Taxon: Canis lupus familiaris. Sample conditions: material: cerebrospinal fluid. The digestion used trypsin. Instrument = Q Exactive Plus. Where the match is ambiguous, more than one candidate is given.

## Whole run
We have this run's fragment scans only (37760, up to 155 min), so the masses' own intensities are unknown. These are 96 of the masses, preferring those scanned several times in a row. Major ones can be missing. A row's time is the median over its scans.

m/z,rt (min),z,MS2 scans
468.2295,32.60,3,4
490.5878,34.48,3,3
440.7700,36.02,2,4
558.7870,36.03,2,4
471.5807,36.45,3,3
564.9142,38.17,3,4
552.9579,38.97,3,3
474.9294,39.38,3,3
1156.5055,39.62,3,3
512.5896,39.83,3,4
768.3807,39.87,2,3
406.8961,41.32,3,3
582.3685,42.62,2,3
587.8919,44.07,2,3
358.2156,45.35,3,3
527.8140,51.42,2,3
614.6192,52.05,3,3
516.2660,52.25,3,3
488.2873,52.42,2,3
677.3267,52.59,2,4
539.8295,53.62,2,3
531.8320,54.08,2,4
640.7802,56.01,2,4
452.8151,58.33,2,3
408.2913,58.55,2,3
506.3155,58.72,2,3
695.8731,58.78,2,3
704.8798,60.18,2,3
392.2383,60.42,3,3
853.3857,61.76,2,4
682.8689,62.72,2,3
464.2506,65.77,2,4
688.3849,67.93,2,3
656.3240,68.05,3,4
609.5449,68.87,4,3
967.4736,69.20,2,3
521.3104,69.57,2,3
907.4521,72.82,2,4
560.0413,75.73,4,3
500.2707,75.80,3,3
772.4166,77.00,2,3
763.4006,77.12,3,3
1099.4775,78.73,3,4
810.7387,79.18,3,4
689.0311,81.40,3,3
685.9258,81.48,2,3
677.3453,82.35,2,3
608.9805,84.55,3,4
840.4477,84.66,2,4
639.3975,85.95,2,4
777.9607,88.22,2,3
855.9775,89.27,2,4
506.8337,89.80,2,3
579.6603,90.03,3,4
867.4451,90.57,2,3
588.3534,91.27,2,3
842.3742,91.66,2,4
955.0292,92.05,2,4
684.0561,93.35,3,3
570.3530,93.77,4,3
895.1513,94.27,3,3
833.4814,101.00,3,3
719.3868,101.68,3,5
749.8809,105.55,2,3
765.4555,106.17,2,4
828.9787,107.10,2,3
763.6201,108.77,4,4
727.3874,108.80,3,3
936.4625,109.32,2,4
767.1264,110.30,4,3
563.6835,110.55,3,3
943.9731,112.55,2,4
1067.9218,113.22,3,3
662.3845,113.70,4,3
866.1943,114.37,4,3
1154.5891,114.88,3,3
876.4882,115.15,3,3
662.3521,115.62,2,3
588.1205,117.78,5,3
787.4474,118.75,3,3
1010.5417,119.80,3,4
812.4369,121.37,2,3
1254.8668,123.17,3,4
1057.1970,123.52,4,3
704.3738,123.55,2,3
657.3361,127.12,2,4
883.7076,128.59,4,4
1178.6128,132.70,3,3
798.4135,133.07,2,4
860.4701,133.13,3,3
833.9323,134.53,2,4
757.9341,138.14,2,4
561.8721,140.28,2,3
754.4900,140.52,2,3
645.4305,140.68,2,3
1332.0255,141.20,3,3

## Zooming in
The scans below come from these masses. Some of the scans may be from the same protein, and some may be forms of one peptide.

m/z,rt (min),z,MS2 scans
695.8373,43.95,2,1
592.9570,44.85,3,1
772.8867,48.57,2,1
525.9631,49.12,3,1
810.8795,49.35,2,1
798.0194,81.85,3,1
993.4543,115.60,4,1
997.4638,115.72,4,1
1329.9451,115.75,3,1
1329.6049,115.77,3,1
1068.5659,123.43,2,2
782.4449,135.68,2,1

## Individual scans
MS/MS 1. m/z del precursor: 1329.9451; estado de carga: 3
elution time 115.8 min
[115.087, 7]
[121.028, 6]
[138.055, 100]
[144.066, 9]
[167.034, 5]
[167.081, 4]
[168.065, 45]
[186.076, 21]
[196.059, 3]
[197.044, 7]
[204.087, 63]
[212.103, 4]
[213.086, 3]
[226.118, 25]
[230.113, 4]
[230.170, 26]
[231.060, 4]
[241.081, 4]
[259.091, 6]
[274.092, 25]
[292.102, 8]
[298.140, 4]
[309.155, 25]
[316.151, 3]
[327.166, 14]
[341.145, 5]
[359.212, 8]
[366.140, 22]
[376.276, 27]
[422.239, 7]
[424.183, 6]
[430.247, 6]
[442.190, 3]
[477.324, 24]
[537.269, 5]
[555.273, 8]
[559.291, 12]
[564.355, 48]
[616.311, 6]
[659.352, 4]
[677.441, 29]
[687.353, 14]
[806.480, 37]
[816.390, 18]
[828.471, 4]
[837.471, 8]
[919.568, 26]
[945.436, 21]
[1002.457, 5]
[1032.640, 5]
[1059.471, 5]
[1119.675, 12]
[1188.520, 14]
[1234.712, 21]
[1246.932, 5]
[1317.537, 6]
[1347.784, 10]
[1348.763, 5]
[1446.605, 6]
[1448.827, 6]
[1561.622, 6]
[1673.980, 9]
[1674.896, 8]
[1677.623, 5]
Peaks accounted for:
376.276  y1 +K[+229.1629]
477.324  y2 +T
564.355  y3 +S
677.441  y4 +L
806.480  y5 +E
919.568  y6 +I
1032.640  y7 +L
1119.675  y8 +S
1234.712  y9 +D
1347.784  y10 +I
1448.827  y11 +T
1673.980  y13 +PQ
837.471  y13^2+
359.212  b1 +[+229.1629]-E
430.247  b2 +A
559.291  b3 +E
616.311  b4 +G
687.353  b5 +A
816.390  b6 +E
945.436  b7 +E
1002.457  b8 +G
1059.471  b9 +G
1188.520  b10 +E
1446.605  b12 +EE
1561.622  b13 +D
828.471  y13-H2O^2+
659.352  a5
212.103  int QT-H2O
213.086  int DP
226.118  int PQ
230.113  int QT
231.060  int DD
241.081  int EE-H2O
259.091  int EE
298.140  int IDS-H2O
309.155  int PQT-H2O
316.151  int IDS
327.166  int PQT
341.145  int DPQ
442.190  int DPQT
555.273  int PQTID
230.170  intact tag
Likeliest peptide: [+229.1629]-EAEGAEEGGEEEDDDEEM[+15.9949]DPQTIDSLIELSTK[+229.1629] as its M+3 isotope - fairly high, 85%; or [+229.1629]-EAEGAEEGGEEEDDDEEMDP[+15.9949]QTIDSLIELSTK[+229.1629] as its M+3 isotope - very low, 5%
From: VGF nerve growth factor inducible (VGF, A0A8I3MBU3)

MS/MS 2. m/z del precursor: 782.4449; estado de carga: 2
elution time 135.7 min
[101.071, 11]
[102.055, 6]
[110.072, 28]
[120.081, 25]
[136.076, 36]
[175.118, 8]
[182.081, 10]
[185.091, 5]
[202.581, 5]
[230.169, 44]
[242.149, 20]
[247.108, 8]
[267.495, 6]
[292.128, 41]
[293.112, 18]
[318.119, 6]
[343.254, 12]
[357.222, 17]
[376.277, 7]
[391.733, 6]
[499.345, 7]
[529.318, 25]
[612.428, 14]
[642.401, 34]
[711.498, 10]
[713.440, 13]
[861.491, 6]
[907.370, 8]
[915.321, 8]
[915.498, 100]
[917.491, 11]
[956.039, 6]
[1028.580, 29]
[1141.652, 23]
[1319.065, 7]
Peaks accounted for:
182.081  y1 +Y
343.254  b1 +[+229.1629]-L
529.318  b3 +AD
642.401  b4 +L
713.440  b5 +A
915.498  b7 +SD
1028.580  b8 +L
292.128  y2-H2O
293.112  y2-NH3
242.149  int LQ
101.071  imm Q
136.076  imm Y
230.169  intact tag
Likeliest peptide: [+229.1629]-LADLASDLLLQY - high, 99%
From: VGF nerve growth factor inducible (VGF, A0A8I3MBU3)

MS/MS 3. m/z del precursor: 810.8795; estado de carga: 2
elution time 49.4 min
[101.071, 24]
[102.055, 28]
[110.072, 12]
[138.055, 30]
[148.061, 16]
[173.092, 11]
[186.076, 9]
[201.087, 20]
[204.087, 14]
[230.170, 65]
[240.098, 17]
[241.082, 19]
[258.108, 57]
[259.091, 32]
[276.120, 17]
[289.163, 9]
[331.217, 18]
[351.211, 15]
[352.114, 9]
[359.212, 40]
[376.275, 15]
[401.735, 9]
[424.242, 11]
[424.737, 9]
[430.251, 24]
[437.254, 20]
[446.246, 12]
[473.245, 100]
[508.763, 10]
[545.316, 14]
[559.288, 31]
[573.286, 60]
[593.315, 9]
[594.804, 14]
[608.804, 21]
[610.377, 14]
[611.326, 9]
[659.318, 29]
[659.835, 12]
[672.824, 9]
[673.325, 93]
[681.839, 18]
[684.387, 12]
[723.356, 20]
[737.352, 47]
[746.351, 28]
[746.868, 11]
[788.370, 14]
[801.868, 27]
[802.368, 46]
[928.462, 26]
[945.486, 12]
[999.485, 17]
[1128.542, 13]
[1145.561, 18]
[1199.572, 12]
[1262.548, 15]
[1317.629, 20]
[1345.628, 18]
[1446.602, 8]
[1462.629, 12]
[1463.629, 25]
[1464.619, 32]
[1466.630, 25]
Peaks accounted for:
148.061  y1 +E
276.120  y2 +Q
1262.548  y11
359.212  b1 +[+229.1629]-E
446.246  b2 +S
545.316  b3 +V
945.486  b6 +RED
473.245  b6^2+
508.763  b7^2+ +A
1145.561  b8 +E
573.286  b8^2+
608.804  b9^2+ +A
1345.628  b10 +E
673.325  b10^2+
737.352  b11^2+ +Q
258.108  y2-H2O
259.091  y2-NH3
684.387  b4-NH3
928.462  b6-NH3
999.485  b7-NH3
1128.542  b8-NH3
1199.572  b9-NH3
331.217  a1
801.868  parent-H2O^2+
802.368  parent-NH3^2+
173.092  int AE-CO
201.087  int AE
101.071  imm Q
102.055  imm E
230.170  intact tag
Likeliest peptide: [+229.1629]-ESVREDAEAEQE - high, 99%
From: VGF nerve growth factor inducible (VGF, A0A8I3MBU3)

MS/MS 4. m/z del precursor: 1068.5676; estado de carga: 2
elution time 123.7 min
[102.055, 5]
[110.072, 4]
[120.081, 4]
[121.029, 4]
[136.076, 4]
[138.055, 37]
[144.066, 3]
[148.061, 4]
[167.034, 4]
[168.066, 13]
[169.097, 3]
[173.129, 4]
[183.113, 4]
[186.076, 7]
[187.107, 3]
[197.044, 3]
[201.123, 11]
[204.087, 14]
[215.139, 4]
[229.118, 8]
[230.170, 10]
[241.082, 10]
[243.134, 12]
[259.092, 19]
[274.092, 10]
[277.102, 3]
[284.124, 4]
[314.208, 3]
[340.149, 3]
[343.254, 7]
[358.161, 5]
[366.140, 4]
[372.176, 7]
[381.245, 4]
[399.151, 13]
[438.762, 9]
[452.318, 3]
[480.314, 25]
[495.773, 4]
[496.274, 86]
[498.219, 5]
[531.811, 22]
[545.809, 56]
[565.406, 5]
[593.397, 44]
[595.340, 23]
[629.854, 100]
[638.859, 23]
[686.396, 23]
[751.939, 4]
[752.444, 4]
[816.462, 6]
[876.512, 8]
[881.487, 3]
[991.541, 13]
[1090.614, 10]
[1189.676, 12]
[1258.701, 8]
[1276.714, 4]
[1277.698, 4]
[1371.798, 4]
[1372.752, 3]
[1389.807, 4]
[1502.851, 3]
Peaks accounted for:
148.061  y1 +E
277.102  y2 +E
343.254  b1 +[+229.1629]-L
480.314  b2 +H
593.397  b3 +L
876.512  b6 +PAD
991.541  b7 +D
1090.614  b8 +V
545.809  b8^2+
1189.676  b9 +V
595.340  b9^2+
1276.714  b10 +S
638.859  b10^2+
1389.807  b11 +I
751.939  b12^2+ +I
816.462  b13^2+ +E
259.092  y2-H2O
358.161  y3-H2O
1258.701  b10-H2O
629.854  b10-H2O^2+
1371.798  b11-H2O
686.396  b11-H2O^2+
452.318  a2
565.406  a3
169.097  int PA
173.129  int SI-CO
183.113  int SI-H2O
187.107  int VS
201.123  int SI
215.139  int IE-CO
229.118  int EV
243.134  int IE
284.124  int PAD
314.208  int SII
372.176  int IEE
399.151  int PADD
498.219  int PADDV
102.055  imm E
110.072  imm H
230.170  intact tag
752.444  b12^2+ iso1
Likeliest peptide: [+229.1629]-LHLPADDVVSIIEEVEE - high, 99%
From: VGF nerve growth factor inducible (VGF, A0A8I3MBU3)

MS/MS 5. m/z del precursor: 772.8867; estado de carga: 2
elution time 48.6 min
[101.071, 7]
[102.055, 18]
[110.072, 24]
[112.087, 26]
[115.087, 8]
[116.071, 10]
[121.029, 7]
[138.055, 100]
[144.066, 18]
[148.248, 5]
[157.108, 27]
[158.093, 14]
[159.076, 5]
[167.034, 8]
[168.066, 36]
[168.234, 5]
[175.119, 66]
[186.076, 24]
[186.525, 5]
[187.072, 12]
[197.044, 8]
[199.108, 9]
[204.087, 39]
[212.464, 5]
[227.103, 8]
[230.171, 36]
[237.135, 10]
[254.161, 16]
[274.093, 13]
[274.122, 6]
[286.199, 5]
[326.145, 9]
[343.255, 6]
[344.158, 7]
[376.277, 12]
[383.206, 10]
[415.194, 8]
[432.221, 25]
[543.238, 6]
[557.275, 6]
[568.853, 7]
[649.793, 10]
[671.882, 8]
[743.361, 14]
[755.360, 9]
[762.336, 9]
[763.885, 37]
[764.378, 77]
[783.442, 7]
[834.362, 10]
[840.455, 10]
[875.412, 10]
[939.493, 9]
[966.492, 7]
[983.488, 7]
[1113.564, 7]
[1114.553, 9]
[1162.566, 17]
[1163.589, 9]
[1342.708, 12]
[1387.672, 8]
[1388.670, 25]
Peaks accounted for:
175.119  y1 +R
432.221  y4 +AGE
762.336  y8
875.412  y9 +L
1162.566  y12 +SSL
1388.670  y14 +PE
254.161  b2 +RP
383.206  b3 +E
557.275  b5 +SS
783.442  b7 +LL
840.455  b8 +G
1113.564  b11 +GSE
157.108  y1-H2O
158.093  y1-NH3
344.158  y3-NH3
415.194  y4-NH3
237.135  b2-NH3
966.492  b10-H2O
763.885  parent-H2O^2+
764.378  parent-NH3^2+
102.055  imm E
112.087  imm R-NH3
Likeliest peptide: RPESSLLGGSEAGER - high, 99%
From: VGF nerve growth factor inducible (VGF, A0A8I3MBU3)

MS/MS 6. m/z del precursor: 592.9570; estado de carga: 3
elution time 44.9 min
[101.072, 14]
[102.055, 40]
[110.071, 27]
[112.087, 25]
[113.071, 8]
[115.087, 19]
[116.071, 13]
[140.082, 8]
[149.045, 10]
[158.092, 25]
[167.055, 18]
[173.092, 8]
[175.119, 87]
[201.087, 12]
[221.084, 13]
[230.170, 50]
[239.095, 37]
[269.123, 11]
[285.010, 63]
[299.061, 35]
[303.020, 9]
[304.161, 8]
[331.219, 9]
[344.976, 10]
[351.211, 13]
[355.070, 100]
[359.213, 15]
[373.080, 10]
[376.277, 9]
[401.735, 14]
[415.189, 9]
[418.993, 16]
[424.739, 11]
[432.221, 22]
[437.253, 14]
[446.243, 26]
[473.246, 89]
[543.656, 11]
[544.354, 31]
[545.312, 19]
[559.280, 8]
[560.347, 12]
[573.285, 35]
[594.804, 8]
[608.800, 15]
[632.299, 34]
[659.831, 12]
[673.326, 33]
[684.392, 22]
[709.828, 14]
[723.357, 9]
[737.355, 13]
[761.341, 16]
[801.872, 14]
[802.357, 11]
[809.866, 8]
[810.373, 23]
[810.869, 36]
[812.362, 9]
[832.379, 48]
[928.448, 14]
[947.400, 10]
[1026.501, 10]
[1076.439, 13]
Relative to scan 3, this peptide measures about 156.10 Da heavier. The peaks in common include that scan's b1, b2, b3, b6^2+, b8^2+, b9^2+, b10^2+ and b11^2+. Moved by the same mass: scan 3's y1 to 304.161 (y2 here), y2 to 432.221 (y3 here).
Peaks accounted for:
175.119  y1 +R
304.161  y2 +E
432.221  y3 +Q
632.299  y5 +AE
761.341  y6 +E
832.379  y7 +A
947.400  y8 +D
1076.439  y9 +E
709.828  y12^2+ +SVR
359.213  b1 +[+229.1629]-E
446.243  b2 +S
545.312  b3 +V
351.211  b4^2+ +R
473.246  b6^2+ +ED
573.285  b8^2+ +AE
608.800  b9^2+ +A
673.326  b10^2+ +E
737.355  b11^2+ +Q
801.872  b12^2+ +E
158.092  y1-NH3
415.189  y3-NH3
684.392  b4-NH3
928.448  b6-NH3
331.219  a1
173.092  int AE-CO
201.087  int AE
101.072  imm Q
102.055  imm E
112.087  imm R-NH3
230.170  intact tag
Likeliest peptide: [+229.1629]-ESVREDAEAEQER - high, 99%
From: VGF nerve growth factor inducible (VGF, A0A8I3MBU3)

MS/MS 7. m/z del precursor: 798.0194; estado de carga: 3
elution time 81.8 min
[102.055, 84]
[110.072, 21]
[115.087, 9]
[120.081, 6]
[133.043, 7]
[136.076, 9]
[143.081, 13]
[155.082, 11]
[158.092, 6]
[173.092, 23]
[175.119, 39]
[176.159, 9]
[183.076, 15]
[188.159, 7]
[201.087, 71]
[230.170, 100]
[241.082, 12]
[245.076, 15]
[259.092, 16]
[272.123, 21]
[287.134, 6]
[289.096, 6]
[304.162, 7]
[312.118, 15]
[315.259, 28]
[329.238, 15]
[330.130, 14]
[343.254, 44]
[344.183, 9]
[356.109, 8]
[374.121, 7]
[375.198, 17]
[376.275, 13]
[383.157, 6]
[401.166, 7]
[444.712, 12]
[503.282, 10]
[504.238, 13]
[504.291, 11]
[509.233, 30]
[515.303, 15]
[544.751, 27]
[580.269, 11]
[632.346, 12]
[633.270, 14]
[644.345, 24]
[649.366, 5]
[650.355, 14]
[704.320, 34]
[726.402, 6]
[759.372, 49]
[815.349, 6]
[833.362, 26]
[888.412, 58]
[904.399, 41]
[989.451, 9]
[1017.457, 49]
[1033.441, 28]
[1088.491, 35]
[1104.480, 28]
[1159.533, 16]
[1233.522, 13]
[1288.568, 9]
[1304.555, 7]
Peaks accounted for:
175.119  y1 +R
304.162  y2 +E
375.198  y3 +A
504.238  y4 +E
704.320  y6 +AE
833.362  y7 +E
904.399  y8 +A
1033.441  y9 +E
1104.480  y10 +A
1233.522  y11 +E
1304.555  y12 +A
329.238  b1 +[+229.1629]-V
515.303  b3 +GE
644.345  b4 +E
759.372  b5 +D
888.412  b6 +E
1017.457  b7 +E
1088.491  b8 +A
1159.533  b9 +A
1288.568  b10 +E
158.092  y1-NH3
287.134  y2-NH3
815.349  y7-H2O
115.087  int AA-CO
143.081  int AA
173.092  int EA-CO
183.076  int EA-H2O
201.087  int EA
241.082  int EE-H2O
245.076  int ED
259.092  int EE
272.123  int EAA
312.118  int EEA-H2O
330.130  int EEA
356.109  int EED-H2O
374.121  int EED
401.166  int EEAA
102.055  imm E
230.170  intact tag
Likeliest peptide: [+229.1629]-VGEEDEEAAEAEAEAEEAER - high, 99%
From: VGF nerve growth factor inducible (VGF, A0A8I3MBU3)

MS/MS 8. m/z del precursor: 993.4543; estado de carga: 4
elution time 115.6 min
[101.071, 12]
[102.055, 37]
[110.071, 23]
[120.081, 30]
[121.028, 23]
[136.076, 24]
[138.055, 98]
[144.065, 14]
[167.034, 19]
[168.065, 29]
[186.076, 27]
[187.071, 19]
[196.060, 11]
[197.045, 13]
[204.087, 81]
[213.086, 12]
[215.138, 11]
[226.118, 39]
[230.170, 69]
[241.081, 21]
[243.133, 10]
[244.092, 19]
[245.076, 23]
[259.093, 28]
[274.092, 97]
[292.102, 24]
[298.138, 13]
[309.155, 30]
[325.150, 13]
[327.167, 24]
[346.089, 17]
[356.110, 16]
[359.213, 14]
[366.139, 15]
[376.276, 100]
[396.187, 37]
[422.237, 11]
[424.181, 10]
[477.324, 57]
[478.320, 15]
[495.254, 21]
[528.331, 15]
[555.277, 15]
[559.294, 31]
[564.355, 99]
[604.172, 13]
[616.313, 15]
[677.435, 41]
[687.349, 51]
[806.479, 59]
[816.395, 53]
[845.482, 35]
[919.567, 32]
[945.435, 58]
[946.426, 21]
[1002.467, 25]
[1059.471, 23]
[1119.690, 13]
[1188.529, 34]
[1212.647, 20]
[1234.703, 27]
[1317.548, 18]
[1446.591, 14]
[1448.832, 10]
Peaks accounted for:
376.276  y1 +K[+229.1629]
477.324  y2 +T
564.355  y3 +S
677.435  y4 +L
806.479  y5 +E
919.567  y6 +I
1119.690  y8 +SL
1234.703  y9 +D
1448.832  y11 +TI
359.213  b1 +[+229.1629]-E
559.294  b3 +AE
616.313  b4 +G
687.349  b5 +A
816.395  b6 +E
945.435  b7 +E
1002.467  b8 +G
1059.471  b9 +G
1188.529  b10 +E
1317.548  b11 +E
1446.591  b12 +E
187.071  int EG
213.086  int DP
215.138  int TI
226.118  int PQ
241.081  int EE-H2O
243.133  int IE
244.092  int EGG
245.076  int ED
259.093  int EE
309.155  int PQT-H2O
327.167  int PQT
346.089  int DDD
555.277  int PQTID
101.071  imm Q
102.055  imm E
230.170  intact tag
Likeliest peptide: [+229.1629]-EAEGAEEGGEEEDDDEEMDPQTIDSLIELSTK[+229.1629] as its M+2 isotope - high, 98%
From: VGF nerve growth factor inducible (VGF, A0A8I3MBU3)

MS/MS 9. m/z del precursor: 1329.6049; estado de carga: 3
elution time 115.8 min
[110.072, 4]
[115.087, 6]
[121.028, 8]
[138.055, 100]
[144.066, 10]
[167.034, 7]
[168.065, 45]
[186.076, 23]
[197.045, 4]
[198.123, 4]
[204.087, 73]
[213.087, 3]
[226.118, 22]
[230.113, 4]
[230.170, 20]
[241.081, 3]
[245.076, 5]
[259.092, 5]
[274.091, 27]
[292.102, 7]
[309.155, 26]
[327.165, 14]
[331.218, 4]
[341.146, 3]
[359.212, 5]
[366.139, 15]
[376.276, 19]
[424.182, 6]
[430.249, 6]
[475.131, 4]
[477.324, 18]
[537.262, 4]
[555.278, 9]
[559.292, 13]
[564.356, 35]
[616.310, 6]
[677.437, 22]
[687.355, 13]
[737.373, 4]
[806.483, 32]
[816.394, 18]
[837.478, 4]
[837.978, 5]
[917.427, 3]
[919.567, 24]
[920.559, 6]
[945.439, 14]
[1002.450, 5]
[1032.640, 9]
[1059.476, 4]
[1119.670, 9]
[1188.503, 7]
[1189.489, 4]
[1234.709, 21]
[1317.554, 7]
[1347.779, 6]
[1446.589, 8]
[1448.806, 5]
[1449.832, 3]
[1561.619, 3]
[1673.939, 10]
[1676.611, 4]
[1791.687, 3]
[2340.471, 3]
Peaks accounted for:
376.276  y1 +K[+229.1629]
477.324  y2 +T
564.356  y3 +S
677.437  y4 +L
806.483  y5 +E
919.567  y6 +I
1032.640  y7 +L
1119.670  y8 +S
1234.709  y9 +D
1347.779  y10 +I
1673.939  y13 +PQT
837.478  y13^2+
359.212  b1 +[+229.1629]-E
430.249  b2 +A
559.292  b3 +E
616.310  b4 +G
687.355  b5 +A
816.394  b6 +E
945.439  b7 +E
1002.450  b8 +G
1059.476  b9 +G
1188.503  b10 +E
1317.554  b11 +E
1446.589  b12 +E
1561.619  b13 +D
1791.687  b15 +DD
331.218  a1
309.155  int PQT-H2O
327.165  int PQT
341.146  int DPQ
475.131  int EDDD
555.278  int PQTID
230.170  intact tag
837.978  y13^2+ iso1
Likeliest peptide: [+229.1629]-EAEGAEEGGEEEDDDEEM[+15.9949]DPQTIDSLIELSTK[+229.1629] as its M+2 isotope - high, 99%
From: VGF nerve growth factor inducible (VGF, A0A8I3MBU3)

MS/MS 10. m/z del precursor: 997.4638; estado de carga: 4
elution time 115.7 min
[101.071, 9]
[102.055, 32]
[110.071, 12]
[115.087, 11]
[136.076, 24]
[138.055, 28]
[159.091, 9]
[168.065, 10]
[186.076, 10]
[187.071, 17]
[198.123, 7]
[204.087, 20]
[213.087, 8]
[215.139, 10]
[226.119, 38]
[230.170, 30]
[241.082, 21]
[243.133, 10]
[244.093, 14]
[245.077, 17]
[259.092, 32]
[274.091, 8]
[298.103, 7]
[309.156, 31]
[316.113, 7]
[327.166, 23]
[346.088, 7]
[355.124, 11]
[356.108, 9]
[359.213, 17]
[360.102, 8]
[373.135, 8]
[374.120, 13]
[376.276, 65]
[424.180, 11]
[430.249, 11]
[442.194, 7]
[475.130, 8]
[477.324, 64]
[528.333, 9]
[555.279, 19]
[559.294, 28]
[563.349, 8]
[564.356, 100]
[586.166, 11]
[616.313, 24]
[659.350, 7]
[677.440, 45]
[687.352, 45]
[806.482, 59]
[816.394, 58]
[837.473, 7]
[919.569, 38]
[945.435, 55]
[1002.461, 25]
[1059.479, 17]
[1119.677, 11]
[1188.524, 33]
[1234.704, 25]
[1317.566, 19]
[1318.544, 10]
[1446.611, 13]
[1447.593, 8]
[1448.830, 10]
Peaks accounted for:
376.276  y1 +K[+229.1629]
477.324  y2 +T
564.356  y3 +S
677.440  y4 +L
806.482  y5 +E
919.569  y6 +I
1119.677  y8 +SL
1234.704  y9 +D
1448.830  y11 +TI
837.473  y13^2+ +PQ
359.213  b1 +[+229.1629]-E
430.249  b2 +A
559.294  b3 +E
616.313  b4 +G
687.352  b5 +A
816.394  b6 +E
945.435  b7 +E
1002.461  b8 +G
1059.479  b9 +G
1188.524  b10 +E
1317.566  b11 +E
1446.611  b12 +E
187.071  int EG
198.123  int PQ-CO
213.087  int DP
215.139  int TI
226.119  int PQ
241.082  int EE-H2O
243.133  int IE
244.093  int EGG
245.077  int ED
259.092  int EE
298.103  int EEG-H2O
309.156  int PQT-H2O
316.113  int EEG
327.166  int PQT
346.088  int DDD
356.108  int EED-H2O
360.102  int EDD
373.135  int EEGG
374.120  int EED
442.194  int DPQT
475.130  int EDDD
555.279  int PQTID
101.071  imm Q
102.055  imm E
230.170  intact tag
Likeliest peptide: [+229.1629]-EAEGAEEGGEEEDDDEEM[+15.9949]DPQTIDSLIELSTK[+229.1629] as its M+2 isotope - medium, 80%; or [+229.1629]-EAEGAEEGGEEEDDDEEMDP[+15.9949]QTIDSLIELSTK[+229.1629] as its M+2 isotope - very low, 10%
From: VGF nerve growth factor inducible (VGF, A0A8I3MBU3)

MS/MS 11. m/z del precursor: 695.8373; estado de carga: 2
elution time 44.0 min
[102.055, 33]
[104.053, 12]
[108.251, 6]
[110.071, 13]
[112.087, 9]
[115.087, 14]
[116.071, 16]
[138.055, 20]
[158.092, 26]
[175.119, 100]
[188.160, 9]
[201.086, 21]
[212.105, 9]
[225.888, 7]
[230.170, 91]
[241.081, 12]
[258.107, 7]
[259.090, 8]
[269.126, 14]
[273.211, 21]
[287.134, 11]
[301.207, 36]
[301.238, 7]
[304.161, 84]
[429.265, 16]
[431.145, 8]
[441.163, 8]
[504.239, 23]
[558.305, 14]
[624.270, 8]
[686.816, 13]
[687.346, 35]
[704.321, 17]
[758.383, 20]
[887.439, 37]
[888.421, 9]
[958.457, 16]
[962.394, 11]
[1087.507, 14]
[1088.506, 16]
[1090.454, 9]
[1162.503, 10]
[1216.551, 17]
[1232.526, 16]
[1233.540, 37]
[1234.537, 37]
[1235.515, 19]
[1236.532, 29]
Peaks accounted for:
175.119  y1 +R
304.161  y2 +E
504.239  y4 +AE
704.321  y6 +AE
962.394  y8 +EE
1090.454  y9 +Q
301.207  b1 +[+229.1629]-A
429.265  b2 +Q
558.305  b3 +E
687.346  b4 +E
758.383  b5 +A
887.439  b6 +E
958.457  b7 +A
1087.507  b8 +E
1216.551  b9 +E
158.092  y1-NH3
287.134  y2-NH3
273.211  a1
201.086  int EA
241.081  int EE-H2O
258.107  int QE
259.090  int EE
102.055  imm E
112.087  imm R-NH3
230.170  intact tag
1088.506  b8 iso1
Likeliest peptide: [+229.1629]-AQEEAEAEER - high, 99%
From: VGF nerve growth factor inducible (VGF, A0A8I3MBU3)

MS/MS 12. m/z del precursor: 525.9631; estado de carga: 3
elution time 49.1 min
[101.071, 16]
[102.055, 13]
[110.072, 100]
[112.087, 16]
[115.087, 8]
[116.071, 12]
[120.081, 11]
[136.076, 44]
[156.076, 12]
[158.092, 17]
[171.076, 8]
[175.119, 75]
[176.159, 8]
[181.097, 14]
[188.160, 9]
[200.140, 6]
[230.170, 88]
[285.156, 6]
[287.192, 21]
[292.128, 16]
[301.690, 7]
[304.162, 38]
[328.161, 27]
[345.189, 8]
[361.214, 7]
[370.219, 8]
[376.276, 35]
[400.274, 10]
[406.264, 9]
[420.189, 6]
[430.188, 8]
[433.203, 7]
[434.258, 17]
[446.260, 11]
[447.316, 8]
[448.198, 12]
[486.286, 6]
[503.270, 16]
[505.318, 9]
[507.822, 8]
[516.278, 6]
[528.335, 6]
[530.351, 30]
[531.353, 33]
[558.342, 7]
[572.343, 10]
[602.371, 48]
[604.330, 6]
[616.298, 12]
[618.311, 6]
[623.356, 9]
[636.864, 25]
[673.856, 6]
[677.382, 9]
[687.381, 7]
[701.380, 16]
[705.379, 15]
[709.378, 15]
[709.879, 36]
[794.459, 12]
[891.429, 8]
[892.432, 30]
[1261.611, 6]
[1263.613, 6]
Peaks accounted for:
175.119  y1 +R
304.162  y2 +E
433.203  y3 +E
287.192  b1 +[+229.1629]-G
400.274  b2 +L
528.335  b3 +Q
507.822  b5^2+ +EK[+229.1629]
572.343  b6^2+ +E
636.864  b7^2+ +E
701.380  b8^2+ +E
158.092  y1-NH3
101.071  imm Q
102.055  imm E
112.087  imm R-NH3
230.170  intact tag
Likeliest peptide: [+229.1629]-GLQEK[+229.1629]EEER - high, 99%
From: VGF nerve growth factor inducible (VGF, A0A8I3MBU3)

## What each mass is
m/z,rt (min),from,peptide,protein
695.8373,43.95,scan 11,[+229.1629]-AQEEAEAEER,VGF
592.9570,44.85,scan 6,[+229.1629]-ESVREDAEAEQER,VGF
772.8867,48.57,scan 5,RPESSLLGGSEAGER,VGF
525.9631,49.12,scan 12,[+229.1629]-GLQEK[+229.1629]EEER,VGF
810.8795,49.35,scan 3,[+229.1629]-ESVREDAEAEQE,VGF
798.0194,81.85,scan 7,[+229.1629]-VGEEDEEAAEAEAEAEEAER,VGF
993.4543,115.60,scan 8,[+229.1629]-EAEGAEEGGEEEDDDEEMDPQTIDSLIELSTK[+229.1629] as its M+2 isotope,VGF
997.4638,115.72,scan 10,[+229.1629]-EAEGAEEGGEEEDDDEEM[+15.9949]DPQTIDSLIELSTK[+229.1629] as its M+2 isotope (site uncertain),VGF
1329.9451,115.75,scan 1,[+229.1629]-EAEGAEEGGEEEDDDEEM[+15.9949]DPQTIDSLIELSTK[+229.1629] as its M+3 isotope (site uncertain),VGF
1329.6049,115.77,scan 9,[+229.1629]-EAEGAEEGGEEEDDDEEM[+15.9949]DPQTIDSLIELSTK[+229.1629] as its M+2 isotope,VGF
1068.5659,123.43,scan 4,[+229.1629]-LHLPADDVVSIIEEVEE,VGF
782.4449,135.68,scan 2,[+229.1629]-LADLASDLLLQY,VGF

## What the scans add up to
- Scans 1, 2, 3, 4, 5, 6, 7, 8, 9, 10, 11 and 12: 9 peptides of VGF nerve growth factor inducible (VGF, A0A8I3MBU3). These scans cover residues 282-296, 325-336, 351-372, 379-398, 432-480 and 588-597 of its 617 residues.